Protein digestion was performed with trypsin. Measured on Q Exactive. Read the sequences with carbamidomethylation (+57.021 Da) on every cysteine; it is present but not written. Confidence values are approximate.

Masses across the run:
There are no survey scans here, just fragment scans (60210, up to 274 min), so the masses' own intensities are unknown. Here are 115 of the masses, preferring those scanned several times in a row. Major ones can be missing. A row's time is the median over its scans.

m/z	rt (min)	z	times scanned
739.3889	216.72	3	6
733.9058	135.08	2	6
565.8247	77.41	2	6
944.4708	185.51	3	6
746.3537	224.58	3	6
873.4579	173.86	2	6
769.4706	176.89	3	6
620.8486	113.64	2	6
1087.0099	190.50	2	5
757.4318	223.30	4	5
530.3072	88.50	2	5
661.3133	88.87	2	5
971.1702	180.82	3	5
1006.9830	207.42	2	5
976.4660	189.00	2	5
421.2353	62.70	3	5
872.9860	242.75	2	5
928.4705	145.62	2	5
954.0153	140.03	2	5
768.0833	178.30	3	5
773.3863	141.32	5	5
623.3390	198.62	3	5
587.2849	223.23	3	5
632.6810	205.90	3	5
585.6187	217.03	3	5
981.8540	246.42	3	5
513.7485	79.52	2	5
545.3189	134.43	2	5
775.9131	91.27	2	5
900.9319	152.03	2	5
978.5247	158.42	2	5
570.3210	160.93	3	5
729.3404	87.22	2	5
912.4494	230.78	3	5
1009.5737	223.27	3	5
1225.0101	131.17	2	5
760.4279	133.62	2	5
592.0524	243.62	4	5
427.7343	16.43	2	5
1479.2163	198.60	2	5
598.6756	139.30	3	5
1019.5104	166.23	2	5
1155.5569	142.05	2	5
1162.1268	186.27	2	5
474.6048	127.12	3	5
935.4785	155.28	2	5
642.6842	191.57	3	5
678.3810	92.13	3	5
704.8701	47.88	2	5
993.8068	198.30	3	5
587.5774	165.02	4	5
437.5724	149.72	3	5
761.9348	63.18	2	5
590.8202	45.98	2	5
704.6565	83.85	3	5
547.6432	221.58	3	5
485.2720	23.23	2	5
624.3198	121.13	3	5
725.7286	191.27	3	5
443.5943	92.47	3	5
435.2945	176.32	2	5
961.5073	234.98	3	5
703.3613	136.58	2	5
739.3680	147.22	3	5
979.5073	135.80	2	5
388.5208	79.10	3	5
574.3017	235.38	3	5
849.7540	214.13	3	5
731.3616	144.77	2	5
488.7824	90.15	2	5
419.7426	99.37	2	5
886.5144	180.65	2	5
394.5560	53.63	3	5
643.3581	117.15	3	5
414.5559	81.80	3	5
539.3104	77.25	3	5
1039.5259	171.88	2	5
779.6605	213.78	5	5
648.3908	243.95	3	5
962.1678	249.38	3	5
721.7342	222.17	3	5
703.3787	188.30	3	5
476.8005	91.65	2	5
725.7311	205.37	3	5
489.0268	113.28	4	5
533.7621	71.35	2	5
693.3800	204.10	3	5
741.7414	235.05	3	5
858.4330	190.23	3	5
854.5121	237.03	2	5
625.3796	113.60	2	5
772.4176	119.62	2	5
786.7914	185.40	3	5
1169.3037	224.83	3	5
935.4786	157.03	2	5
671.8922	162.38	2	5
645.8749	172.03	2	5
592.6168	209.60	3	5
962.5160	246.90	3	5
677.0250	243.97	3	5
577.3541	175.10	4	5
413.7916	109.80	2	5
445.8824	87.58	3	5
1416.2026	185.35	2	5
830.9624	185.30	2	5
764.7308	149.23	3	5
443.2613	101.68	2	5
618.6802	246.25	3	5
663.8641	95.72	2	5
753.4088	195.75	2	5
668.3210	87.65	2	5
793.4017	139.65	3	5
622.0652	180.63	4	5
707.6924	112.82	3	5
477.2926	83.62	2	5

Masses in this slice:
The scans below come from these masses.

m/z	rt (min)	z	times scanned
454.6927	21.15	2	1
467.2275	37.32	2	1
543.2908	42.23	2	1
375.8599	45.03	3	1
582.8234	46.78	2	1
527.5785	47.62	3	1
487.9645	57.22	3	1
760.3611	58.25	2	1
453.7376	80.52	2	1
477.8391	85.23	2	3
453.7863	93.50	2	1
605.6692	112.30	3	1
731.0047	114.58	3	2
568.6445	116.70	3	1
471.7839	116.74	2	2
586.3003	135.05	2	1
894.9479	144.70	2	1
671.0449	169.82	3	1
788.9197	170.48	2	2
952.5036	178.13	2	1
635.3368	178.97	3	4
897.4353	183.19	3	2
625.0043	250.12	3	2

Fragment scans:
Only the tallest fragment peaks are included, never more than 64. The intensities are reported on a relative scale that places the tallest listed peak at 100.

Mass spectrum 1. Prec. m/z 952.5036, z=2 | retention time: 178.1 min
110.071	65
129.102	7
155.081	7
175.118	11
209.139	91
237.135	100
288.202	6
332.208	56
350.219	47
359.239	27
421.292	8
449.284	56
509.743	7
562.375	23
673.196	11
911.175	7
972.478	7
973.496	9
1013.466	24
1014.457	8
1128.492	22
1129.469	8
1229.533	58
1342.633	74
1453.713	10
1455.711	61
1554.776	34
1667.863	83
Identified fragments:
175.118,y1 +R
288.202,y2 +L
359.239,y3 +A
1013.466,y9
1128.492,y10 +D
1229.533,y11 +T
1342.633,y12 +L
1455.711,y13 +I
1554.776,y14 +V
1667.863,y15 +L
237.135,b2 +HV
350.219,b3 +L
449.284,b4 +V
562.375,b5 +I
332.208,b3-H2O
209.139,a2
421.292,a4
110.071,imm(H)
Peptide candidates:
* HVLVILTDMSSYADALR (99%)

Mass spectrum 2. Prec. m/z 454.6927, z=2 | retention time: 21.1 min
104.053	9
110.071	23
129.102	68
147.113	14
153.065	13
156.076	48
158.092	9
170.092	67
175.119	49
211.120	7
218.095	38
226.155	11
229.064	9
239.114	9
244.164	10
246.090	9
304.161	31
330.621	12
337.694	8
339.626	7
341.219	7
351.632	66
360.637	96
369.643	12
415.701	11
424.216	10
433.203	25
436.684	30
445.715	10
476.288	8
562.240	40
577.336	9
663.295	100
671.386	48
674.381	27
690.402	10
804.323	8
Identified fragments:
175.119,y1 +R
304.161,y2 +E
433.203,y3 +E
562.240,y4 +E
663.295,y5 +T
246.090,b2 +NM
158.092,y1-NH3
229.064,b2-NH3
218.095,a2
104.053,imm(M)
Peptide candidates:
* NMTEEER (99%)

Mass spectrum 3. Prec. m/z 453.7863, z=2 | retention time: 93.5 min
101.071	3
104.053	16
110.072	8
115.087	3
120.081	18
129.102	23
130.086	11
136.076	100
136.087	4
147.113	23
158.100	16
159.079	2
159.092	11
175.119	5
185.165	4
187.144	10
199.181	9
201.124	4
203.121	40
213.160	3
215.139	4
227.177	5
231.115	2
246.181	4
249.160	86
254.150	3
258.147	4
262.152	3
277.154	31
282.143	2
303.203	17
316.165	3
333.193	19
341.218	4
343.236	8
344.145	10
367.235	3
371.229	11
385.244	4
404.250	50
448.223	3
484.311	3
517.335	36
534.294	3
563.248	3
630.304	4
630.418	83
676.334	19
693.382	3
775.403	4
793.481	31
Identified fragments:
147.113,y1 +K
246.181,y2 +V
303.203,y3 +G
404.250,y4 +T
517.335,y5 +I
630.418,y6 +I
793.481,y7 +Y
277.154,b2 +LY
129.102,y1-H2O
130.086,y1-NH3
249.160,a2
187.144,int. IT-CO
199.181,int. II-CO
215.139,int. IT
227.177,int. II
258.147,int. TGV
371.229,int. ITGV
385.244,int. IITG
136.076,imm(Y)
Peptide candidates:
* LYIITGVK (99%)

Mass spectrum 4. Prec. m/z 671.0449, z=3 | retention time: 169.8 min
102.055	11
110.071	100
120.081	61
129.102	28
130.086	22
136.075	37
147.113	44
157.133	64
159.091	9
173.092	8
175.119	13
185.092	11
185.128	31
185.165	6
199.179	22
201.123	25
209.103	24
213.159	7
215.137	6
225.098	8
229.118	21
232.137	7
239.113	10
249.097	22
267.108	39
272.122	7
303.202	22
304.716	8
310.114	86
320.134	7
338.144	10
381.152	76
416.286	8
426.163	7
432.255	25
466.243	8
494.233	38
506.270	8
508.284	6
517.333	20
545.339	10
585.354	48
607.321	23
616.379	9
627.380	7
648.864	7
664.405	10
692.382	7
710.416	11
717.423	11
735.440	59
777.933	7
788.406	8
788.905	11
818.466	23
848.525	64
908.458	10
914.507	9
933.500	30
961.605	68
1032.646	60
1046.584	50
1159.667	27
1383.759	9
Identified fragments:
175.119,y1 +R
232.137,y2 +G
432.255,y4 +SI
545.339,y5 +I
616.379,y6 +A
717.423,y7 +T
818.466,y8 +T
933.500,y9 +D
1046.584,y10 +I
1159.667,y11 +I
648.864,y12²⁺ +H
1383.759,y13 +S
692.382,y13²⁺
185.128,b2 +AL
157.133,a2
110.071,imm(H)
Peptide candidates:
* ALTTAGISHIIDTTAISIGR (99%)

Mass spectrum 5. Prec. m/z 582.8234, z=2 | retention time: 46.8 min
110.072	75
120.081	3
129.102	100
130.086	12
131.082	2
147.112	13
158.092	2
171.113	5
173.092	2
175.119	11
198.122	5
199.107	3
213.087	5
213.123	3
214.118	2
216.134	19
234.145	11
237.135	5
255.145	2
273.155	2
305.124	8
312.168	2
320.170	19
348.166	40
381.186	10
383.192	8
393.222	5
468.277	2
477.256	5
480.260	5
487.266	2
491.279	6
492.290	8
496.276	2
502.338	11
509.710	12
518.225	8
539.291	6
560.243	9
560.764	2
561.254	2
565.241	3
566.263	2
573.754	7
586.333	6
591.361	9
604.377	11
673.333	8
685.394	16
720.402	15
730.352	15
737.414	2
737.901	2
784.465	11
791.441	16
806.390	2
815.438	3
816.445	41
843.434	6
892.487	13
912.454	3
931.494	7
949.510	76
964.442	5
Identified fragments:
175.119,y1 +R
393.222,y3 +FA
492.290,y4 +V
591.361,y5 +V
720.402,y6 +E
791.441,y7 +A
892.487,y8 +T
949.510,y9 +G
216.134,b2 +SK
273.155,b3 +G
158.092,y1-NH3
931.494,y9-H2O
198.122,b2-H2O
199.107,b2-NH3
255.145,b3-H2O
214.118,b5-H2O²⁺
120.081,imm(F)
Peptide candidates:
* SKGTAEVVFAR (99%)

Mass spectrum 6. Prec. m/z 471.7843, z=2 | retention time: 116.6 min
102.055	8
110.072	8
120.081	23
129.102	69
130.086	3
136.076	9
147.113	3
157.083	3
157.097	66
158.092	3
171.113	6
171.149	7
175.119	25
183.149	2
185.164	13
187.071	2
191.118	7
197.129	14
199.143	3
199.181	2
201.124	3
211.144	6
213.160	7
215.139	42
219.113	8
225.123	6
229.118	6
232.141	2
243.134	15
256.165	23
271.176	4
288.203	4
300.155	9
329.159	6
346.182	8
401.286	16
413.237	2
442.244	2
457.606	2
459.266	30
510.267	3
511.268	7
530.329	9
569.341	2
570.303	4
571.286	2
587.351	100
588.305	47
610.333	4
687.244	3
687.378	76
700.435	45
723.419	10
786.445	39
Identified fragments: none
Peptide candidates: unknown

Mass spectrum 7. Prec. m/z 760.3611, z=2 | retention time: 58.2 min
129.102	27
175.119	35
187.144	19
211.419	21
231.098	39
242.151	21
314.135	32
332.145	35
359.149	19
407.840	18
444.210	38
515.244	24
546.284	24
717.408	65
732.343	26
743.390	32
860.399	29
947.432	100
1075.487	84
Identified fragments:
175.119,y1 +R
546.284,y4 +SFH
732.343,y6 +AD
860.399,y7 +Q
947.432,y8 +S
1075.487,y9 +Q
231.098,b2 +TE
332.145,b3 +T
314.135,b3-H2O
242.151,int. LQ
Peptide candidates:
* TETLQSQADSFHR (99%)

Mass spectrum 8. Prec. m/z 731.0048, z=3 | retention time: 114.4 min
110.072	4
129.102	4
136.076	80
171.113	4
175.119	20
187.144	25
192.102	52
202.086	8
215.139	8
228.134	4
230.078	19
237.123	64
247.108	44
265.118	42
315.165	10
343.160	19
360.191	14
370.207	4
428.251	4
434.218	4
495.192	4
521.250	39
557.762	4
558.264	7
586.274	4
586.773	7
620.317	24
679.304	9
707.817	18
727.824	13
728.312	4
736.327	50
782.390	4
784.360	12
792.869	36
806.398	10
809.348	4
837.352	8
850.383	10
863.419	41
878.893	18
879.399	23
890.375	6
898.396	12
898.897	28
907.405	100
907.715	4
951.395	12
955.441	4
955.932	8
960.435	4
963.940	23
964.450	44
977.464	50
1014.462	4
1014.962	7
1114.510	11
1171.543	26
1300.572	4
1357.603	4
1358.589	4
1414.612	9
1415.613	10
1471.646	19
Identified fragments:
175.119,y1 +R
434.218,y3 +CV
521.250,y4 +S
620.317,y5 +V
806.398,y6 +W
863.419,y7 +G
977.464,y8 +N
1114.510,y9 +H
557.762,y9²⁺
1171.543,y10 +G
586.274,y10²⁺
1300.572,y11 +E
1357.603,y12 +G
679.304,y12²⁺
707.817,y13²⁺ +G
1471.646,y14 +G
736.327,y14²⁺
792.869,y15²⁺ +L
850.383,y16²⁺ +D
878.893,y17²⁺ +G
907.405,y18²⁺ +G
963.940,y19²⁺ +I
1014.462,y20²⁺ +T
265.118,b2 +YT
879.399,b18²⁺
960.435,y8-NH3
784.360,y15-NH3²⁺
898.396,y18-H2O²⁺
898.897,y18-NH3²⁺
955.441,y19-NH3²⁺
247.108,b2-H2O
360.191,b3-H2O
237.123,a2
171.113,int. IG
187.144,int. TI-CO
215.139,int. TI
228.134,int. IGG
230.078,int. GGD
343.160,int. IGGD
110.072,imm(H)
136.076,imm(Y)
964.450,y19²⁺+i
1014.962,y20²⁺+i
Peptide candidates:
* YTIGGDLGGGEGHNGWVSCVR (99%)

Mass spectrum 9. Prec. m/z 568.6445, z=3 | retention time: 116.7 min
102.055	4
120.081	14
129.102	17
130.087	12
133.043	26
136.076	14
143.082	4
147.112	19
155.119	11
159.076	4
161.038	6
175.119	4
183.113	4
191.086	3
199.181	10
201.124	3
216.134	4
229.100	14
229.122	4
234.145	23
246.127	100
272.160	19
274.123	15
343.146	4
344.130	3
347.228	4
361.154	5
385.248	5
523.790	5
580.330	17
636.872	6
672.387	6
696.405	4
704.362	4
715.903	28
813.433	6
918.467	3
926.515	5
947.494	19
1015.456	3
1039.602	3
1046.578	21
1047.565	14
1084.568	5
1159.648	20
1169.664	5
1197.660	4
Identified fragments:
147.112,y1 +K
234.145,y2 +S
347.228,y3 +L
704.362,y6 +PEM
947.494,y8 +SR
1046.578,y9 +V
523.790,y9²⁺
1159.648,y10 +I
580.330,y10²⁺
636.872,y11²⁺ +I
672.387,y12²⁺ +A
715.903,y13²⁺ +S
274.123,b2 +CL
361.154,b3 +S
129.102,y1-H2O
130.087,y1-NH3
216.134,y2-H2O
343.146,b3-H2O
133.043,a1
246.127,a2
159.076,int. SA
183.113,int. LS-H2O
201.124,int. LS
272.160,int. LSA
102.055,imm(E)
Peptide candidates:
* CLSAIIVSRPEMLSK (99%)

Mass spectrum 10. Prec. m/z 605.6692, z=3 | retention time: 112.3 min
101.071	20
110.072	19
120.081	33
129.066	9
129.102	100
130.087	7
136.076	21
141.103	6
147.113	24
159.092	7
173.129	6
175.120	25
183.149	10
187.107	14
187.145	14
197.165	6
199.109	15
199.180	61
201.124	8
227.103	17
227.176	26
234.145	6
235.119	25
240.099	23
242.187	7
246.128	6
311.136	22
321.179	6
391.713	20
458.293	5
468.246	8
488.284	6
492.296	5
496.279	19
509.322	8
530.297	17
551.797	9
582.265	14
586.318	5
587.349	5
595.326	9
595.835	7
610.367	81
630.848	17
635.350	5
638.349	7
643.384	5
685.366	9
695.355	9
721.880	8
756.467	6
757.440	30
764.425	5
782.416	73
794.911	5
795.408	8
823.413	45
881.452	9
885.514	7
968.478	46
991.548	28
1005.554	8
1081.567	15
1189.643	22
Identified fragments:
175.120,y1 +R
610.367,y5
757.440,y6 +F
991.548,y8 +PH
496.279,y8²⁺
1189.643,y10 +PT
595.326,y10²⁺
630.848,y11²⁺ +A
794.911,y14²⁺ +EQA
227.176,b2 +LL
586.318,y10-H2O²⁺
721.880,y13-NH3²⁺
199.180,a2
101.071,imm(Q)
110.072,imm(H)
120.081,imm(F)
795.408,y14²⁺+i
Peptide candidates:
* LLEQAAPTPHFPPLQR (90%)

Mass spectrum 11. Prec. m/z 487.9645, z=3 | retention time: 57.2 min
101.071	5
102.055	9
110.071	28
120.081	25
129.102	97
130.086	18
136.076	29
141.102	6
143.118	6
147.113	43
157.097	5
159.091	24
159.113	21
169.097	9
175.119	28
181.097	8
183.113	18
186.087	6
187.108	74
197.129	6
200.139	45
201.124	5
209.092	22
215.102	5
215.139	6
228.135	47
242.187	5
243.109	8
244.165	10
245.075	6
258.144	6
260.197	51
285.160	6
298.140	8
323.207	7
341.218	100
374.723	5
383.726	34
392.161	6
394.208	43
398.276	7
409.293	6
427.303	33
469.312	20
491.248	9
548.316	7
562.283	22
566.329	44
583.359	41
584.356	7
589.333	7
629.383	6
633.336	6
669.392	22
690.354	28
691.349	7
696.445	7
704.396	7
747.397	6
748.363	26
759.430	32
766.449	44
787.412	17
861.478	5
Identified fragments:
147.113,y1 +K
244.165,y2 +P
341.218,y3 +P
669.392,y6 +AEK
766.449,y7 +P
383.726,y7²⁺
398.276,b4
469.312,b5 +A
583.359,b6 +N
696.445,b7 +L
129.102,y1-H2O
130.086,y1-NH3
323.207,y3-H2O
374.723,y7-H2O²⁺
169.097,b2-NH3
141.102,b3-H2O²⁺
566.329,b6-NH3
298.140,int. PAE
102.055,imm(E)
Peptide candidates:
* KGLVANLPAEKPPK (99%)

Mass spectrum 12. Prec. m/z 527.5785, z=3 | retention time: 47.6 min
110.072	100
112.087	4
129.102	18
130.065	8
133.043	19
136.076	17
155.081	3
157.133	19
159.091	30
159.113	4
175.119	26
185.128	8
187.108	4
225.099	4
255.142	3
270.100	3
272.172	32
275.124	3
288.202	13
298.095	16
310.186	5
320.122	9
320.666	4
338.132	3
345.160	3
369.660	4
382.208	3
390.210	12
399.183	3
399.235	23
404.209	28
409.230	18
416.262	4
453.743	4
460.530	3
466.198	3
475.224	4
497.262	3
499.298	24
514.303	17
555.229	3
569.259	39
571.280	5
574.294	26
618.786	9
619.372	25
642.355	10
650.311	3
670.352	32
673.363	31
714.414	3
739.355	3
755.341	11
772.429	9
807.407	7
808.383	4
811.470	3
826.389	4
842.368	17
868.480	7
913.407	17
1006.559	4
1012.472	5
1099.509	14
Identified fragments:
175.119,y1 +R
272.172,y2 +P
409.230,y3 +H
755.341,y5 +WC
842.368,y6 +S
913.407,y7 +A
1099.509,y9 +SV
618.786,y10²⁺ +H
185.128,b2 +LA
345.160,b3 +C
739.355,b7
826.389,b8 +S
1012.472,b9 +W
255.142,y2-NH3
369.660,y5-NH3²⁺
650.311,b6-H2O
808.383,b8-H2O
157.133,a2
159.113,int. SV-CO
187.108,int. SV
225.099,int. HS
270.100,int. CH-CO
298.095,int. CH
110.072,imm(H)
112.087,imm(R-NH3)
133.043,imm(C(cam))
159.091,imm(W)
Peptide candidates:
* LACHSVASWCHPR (99%)

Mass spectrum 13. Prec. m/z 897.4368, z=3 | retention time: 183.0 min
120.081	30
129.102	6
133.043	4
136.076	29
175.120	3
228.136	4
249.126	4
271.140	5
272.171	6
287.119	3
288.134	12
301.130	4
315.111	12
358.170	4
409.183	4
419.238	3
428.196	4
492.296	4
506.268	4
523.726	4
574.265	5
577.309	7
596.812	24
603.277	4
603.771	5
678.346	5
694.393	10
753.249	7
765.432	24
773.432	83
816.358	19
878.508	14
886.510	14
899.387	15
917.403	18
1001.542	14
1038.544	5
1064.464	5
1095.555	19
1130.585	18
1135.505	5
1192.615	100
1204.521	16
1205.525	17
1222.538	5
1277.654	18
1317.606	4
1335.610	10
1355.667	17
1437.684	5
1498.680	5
Identified fragments:
175.120,y1 +R
492.296,y4 +GLF
694.393,y6 +TT
765.432,y7 +A
878.508,y8 +I
1038.544,y9 +C
1095.555,y10 +G
1192.615,y11 +P
596.812,y11²⁺
1355.667,y12 +Y
678.346,y12²⁺
301.130,b2 +YH
816.358,b7
917.403,b8 +T
1064.464,b9 +F
1135.505,b10 +A
1222.538,b11 +S
1335.610,b12 +L
1498.680,b13 +Y
899.387,b8-H2O
523.726,b9-H2O²⁺
1204.521,b11-H2O
1317.606,b12-H2O
249.126,int. TF
315.111,int. PGC
428.196,int. PGCI
120.081,imm(F)
133.043,imm(C(cam))
136.076,imm(Y)
1205.525,b11-H2O+i
Peptide candidates:
* YHEETGVTFASLYPGCIATTGLFR (99%)

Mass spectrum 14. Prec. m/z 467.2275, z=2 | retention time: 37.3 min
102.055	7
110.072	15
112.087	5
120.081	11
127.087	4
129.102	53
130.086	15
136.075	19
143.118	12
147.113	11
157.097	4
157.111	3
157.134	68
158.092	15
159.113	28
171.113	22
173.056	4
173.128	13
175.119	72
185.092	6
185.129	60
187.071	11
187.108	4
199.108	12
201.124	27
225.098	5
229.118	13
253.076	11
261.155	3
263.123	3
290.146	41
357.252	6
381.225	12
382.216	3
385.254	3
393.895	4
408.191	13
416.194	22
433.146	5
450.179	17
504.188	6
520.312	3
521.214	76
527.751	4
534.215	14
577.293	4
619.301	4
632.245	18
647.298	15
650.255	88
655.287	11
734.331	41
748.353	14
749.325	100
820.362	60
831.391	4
Identified fragments:
175.119,y1 +R
290.146,y2 +D
450.179,y3 +C
521.214,y4 +A
650.255,y5 +E
749.325,y6 +V
820.362,y7 +A
185.129,b2 +IA
158.092,y1-NH3
433.146,y3-NH3
504.188,y4-NH3
632.245,y5-H2O
157.134,a2
143.118,int. AV-CO
171.113,int. AV
201.124,int. VE-CO
229.118,int. VE
102.055,imm(E)
112.087,imm(R-NH3)
Peptide candidates:
* IAVEACDR (99%)

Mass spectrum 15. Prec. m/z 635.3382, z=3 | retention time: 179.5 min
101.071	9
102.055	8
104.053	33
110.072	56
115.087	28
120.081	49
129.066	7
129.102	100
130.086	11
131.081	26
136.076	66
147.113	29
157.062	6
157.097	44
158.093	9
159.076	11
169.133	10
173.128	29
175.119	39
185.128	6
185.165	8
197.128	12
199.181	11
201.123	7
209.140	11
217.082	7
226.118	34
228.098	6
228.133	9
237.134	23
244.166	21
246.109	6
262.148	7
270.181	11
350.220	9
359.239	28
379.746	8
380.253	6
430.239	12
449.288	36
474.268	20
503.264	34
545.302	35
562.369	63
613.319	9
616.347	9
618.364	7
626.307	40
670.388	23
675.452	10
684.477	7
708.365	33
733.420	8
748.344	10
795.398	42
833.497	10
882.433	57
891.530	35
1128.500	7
Same neutral mass as scan 1, at another charge. Shared peaks include that scan's b2, b3, b4, b5, y1, y3 and y10.
Identified fragments:
175.119,y1 +R
359.239,y3 +AL
474.268,y4 +D
545.302,y5 +A
708.365,y6 +Y
795.398,y7 +S
882.433,y8 +S
1128.500,y10 +DM
237.134,b2 +HV
350.220,b3 +L
449.288,b4 +V
562.369,b5 +I
675.452,b6 +L
891.530,b8 +TD
158.093,y1-NH3
379.746,b7-H2O²⁺
209.140,a2
185.128,int. AL
217.082,int. TD
104.053,imm(M)
110.072,imm(H)
136.076,imm(Y)
Peptide candidates:
* HVLVILTDMSSYADALR (99%)

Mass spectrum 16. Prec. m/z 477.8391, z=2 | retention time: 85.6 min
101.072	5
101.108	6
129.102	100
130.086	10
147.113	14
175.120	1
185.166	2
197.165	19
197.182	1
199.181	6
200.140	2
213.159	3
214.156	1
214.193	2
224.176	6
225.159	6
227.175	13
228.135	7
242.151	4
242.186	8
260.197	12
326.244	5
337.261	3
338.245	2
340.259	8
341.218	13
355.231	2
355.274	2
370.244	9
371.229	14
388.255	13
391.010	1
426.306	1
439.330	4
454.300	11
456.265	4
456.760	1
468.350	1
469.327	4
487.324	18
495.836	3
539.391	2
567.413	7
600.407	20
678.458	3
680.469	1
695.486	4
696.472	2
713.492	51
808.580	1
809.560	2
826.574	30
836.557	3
Identified fragments:
147.113,y1 +K
260.197,y2 +L
487.324,y4 +LN
600.407,y5 +L
713.492,y6 +L
826.574,y7 +L
242.186,b2 +KL
355.274,b3 +L
468.350,b4 +L
695.486,b6 +LN
129.102,y1-H2O
130.086,y1-NH3
696.472,y6-NH3
224.176,b2-H2O
225.159,b2-NH3
337.261,b3-H2O
338.245,b3-NH3
678.458,b6-NH3
101.108,a1
214.193,a2
469.327,p-NH3²⁺
199.181,int. LL-CO
200.140,int. LN-CO
227.175,int. LL
228.135,int. LN
340.259,int. LLL
341.218,int. LLN
454.300,int. LLLN
Peptide candidates:
* KLLLLNLK (99%)

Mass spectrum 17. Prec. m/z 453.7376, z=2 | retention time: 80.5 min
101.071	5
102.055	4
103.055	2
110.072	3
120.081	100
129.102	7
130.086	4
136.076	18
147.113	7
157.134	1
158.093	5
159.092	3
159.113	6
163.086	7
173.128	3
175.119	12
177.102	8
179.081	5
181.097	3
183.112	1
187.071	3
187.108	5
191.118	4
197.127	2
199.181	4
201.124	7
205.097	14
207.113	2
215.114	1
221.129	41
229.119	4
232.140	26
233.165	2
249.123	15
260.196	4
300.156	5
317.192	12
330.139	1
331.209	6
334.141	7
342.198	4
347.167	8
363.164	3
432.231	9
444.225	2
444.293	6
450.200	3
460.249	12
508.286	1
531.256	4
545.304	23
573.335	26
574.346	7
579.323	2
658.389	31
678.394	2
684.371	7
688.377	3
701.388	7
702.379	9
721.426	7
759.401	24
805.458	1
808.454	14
Identified fragments:
175.119,y1 +R
232.140,y2 +G
347.167,y3 +D
460.249,y4 +L
573.335,y5 +L
702.379,y6 +E
759.401,y7 +G
205.097,b2 +FG
334.141,b3 +E
158.093,y1-NH3
215.114,y2-NH3
330.139,y3-NH3
684.371,y6-H2O
177.102,a2
187.071,int. GE
201.124,int. LD-CO
229.119,int. LD
300.156,int. GEL
102.055,imm(E)
120.081,imm(F)
Peptide candidates:
* FGELLDGR (99%)

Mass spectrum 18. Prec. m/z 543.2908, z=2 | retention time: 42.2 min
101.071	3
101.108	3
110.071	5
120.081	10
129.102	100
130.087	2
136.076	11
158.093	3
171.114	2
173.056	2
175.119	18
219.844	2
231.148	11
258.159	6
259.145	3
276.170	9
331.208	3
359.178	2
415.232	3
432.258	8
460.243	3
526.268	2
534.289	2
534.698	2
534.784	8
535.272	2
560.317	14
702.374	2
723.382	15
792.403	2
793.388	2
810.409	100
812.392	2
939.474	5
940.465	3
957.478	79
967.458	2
Identified fragments:
175.119,y1 +R
331.208,y3 +GV
432.258,y4 +T
560.317,y5 +Q
723.382,y6 +Y
810.409,y7 +S
957.478,y8 +F
276.170,b2 +KF
526.268,b4 +SY
812.392,b7 +QTG
158.093,y1-NH3
415.232,y4-NH3
792.403,y7-H2O
793.388,y7-NH3
939.474,y8-H2O
258.159,b2-H2O
259.145,b2-NH3
101.108,a1
534.289,p-H2O²⁺
101.071,imm(Q)
120.081,imm(F)
136.076,imm(Y)
Peptide candidates:
* KFSYQTGVR (99%)

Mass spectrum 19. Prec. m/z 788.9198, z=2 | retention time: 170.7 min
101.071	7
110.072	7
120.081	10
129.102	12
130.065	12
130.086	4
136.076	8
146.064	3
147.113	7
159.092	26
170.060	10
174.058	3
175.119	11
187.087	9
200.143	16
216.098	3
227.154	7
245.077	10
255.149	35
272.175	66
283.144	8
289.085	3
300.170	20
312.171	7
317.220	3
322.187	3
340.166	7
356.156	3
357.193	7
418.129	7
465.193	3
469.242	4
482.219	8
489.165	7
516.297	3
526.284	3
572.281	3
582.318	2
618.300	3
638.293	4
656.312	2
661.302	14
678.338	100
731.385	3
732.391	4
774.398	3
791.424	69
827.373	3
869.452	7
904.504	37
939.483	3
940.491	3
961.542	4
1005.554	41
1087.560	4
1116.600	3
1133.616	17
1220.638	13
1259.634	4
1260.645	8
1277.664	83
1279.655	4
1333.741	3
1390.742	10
Identified fragments:
175.119,y1 +R
322.187,y2 +F
482.219,y3 +C
678.338,y5 +PV
791.424,y6 +L
904.504,y7 +I
1005.554,y8 +T
1133.616,y9 +Q
1220.638,y10 +S
1277.664,y11 +G
1390.742,y12 +L
300.170,b2 +WL
357.193,b3 +G
572.281,b5 +SQ
465.193,y3-NH3
661.302,y5-NH3
774.398,y6-NH3
1116.600,y9-NH3
1260.645,y11-NH3
656.312,b6-NH3
272.175,a2
216.098,int. SQ
101.071,imm(Q)
120.081,imm(F)
159.092,imm(W)
Peptide candidates:
* WLGSQTILPVCFR (99%)

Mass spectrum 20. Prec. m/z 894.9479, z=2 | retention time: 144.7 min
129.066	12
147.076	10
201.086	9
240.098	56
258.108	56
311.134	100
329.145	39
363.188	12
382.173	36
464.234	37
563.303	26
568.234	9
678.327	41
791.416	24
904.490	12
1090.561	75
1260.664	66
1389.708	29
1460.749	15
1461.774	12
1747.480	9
Identified fragments:
363.188,y3 +SEK
464.234,y4 +T
563.303,y5 +V
678.327,y6 +D
791.416,y7 +I
904.490,y8 +L
1090.561,y10 +GE
1260.664,y12 +GL
1389.708,y13 +E
1460.749,y14 +A
258.108,b2 +EQ
329.145,b3 +A
240.098,b2-H2O
311.134,b3-H2O
382.173,b4-H2O
568.234,b6-H2O
201.086,int. AE
Peptide candidates:
* EQAAEGLGELIDVTSEK (99%)

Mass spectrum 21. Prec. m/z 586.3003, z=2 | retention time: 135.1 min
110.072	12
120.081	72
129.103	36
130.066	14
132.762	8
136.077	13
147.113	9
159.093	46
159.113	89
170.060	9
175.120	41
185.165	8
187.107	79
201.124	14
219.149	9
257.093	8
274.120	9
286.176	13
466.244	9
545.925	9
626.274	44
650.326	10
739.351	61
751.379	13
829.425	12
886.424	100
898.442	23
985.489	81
Identified fragments:
175.120,y1 +R
466.244,y4 +FGS
626.274,y5 +C
739.351,y6 +L
886.424,y7 +F
985.489,y8 +V
187.107,b2 +SV
286.176,b3 +V
159.113,a2
274.120,int. LC
120.081,imm(F)
Peptide candidates:
* SVVFLCFGSR (99%)

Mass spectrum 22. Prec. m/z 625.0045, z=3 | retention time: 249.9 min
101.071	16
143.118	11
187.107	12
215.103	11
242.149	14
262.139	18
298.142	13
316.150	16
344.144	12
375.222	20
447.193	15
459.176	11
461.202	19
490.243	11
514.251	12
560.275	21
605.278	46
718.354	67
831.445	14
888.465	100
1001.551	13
Identified fragments:
262.139,y2 +DK
375.222,y3 +L
605.278,y5 +DD
718.354,y6 +L
831.445,y7 +L
888.465,y8 +G
1001.551,y9 +I
215.103,b2 +VD
316.150,b3 +T
447.193,b4 +M
560.275,b5 +I
298.142,b3-H2O
187.107,a2
242.149,int. IQ
344.144,int. LDD
101.071,imm(Q)
Peptide candidates:
* VDTMIIQAIGLLDDLDK (99%)

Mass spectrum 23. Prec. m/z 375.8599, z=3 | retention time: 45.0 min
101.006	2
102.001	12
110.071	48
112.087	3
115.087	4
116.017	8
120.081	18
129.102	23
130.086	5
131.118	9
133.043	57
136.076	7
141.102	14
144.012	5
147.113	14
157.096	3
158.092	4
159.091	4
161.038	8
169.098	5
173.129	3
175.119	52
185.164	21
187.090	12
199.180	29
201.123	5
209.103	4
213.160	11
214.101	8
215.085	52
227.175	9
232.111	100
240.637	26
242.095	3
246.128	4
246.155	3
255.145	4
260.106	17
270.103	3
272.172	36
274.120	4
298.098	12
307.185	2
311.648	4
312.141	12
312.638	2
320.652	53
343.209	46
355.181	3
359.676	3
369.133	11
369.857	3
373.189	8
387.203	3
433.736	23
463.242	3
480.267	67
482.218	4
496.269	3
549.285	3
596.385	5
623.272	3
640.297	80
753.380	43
Identified fragments:
175.119,y1 +R
272.172,y2 +P
343.209,y3 +A
480.267,y4 +H
240.637,y4²⁺
640.297,y5 +C
320.652,y5²⁺
753.380,y6 +L
433.736,y7²⁺ +I
260.106,b2 +CV
373.189,b3 +I
158.092,y1-NH3
255.145,y2-NH3
463.242,y4-NH3
623.272,y5-NH3
312.141,y5-NH3²⁺
242.095,b2-H2O
355.181,b3-H2O
133.043,a1
232.111,a2
369.857,p-H2O³⁺
141.102,int. AP-CO
169.098,int. AP
185.164,int. VI-CO
199.180,int. IL-CO
209.103,int. HA
213.160,int. VI
227.175,int. IL
246.128,int. LC-CO
270.103,int. CH-CO
274.120,int. LC
298.098,int. CH
369.133,int. CHA
387.203,int. ILC
482.218,int. LCHA
110.071,imm(H)
112.087,imm(R-NH3)
Peptide candidates:
* CVILCHAPR (99%)

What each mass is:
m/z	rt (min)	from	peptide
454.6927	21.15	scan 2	NMTEEER
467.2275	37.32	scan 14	IAVEACDR
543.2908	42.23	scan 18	KFSYQTGVR
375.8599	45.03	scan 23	CVILCHAPR
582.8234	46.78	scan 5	SKGTAEVVFAR
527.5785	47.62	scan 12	LACHSVASWCHPR
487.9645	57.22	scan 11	KGLVANLPAEKPPK
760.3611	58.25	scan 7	TETLQSQADSFHR
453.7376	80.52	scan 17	FGELLDGR
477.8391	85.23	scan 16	KLLLLNLK
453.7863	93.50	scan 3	LYIITGVK
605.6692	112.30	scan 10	LLEQAAPTPHFPPLQR
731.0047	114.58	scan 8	YTIGGDLGGGEGHNGWVSCVR
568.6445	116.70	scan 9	CLSAIIVSRPEMLSK
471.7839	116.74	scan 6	no label
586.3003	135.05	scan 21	SVVFLCFGSR
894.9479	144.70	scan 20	EQAAEGLGELIDVTSEK
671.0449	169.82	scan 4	ALTTAGISHIIDTTAISIGR
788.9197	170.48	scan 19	WLGSQTILPVCFR
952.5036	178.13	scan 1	HVLVILTDMSSYADALR
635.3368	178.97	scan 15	HVLVILTDMSSYADALR
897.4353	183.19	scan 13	YHEETGVTFASLYPGCIATTGLFR
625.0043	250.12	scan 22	VDTMIIQAIGLLDDLDK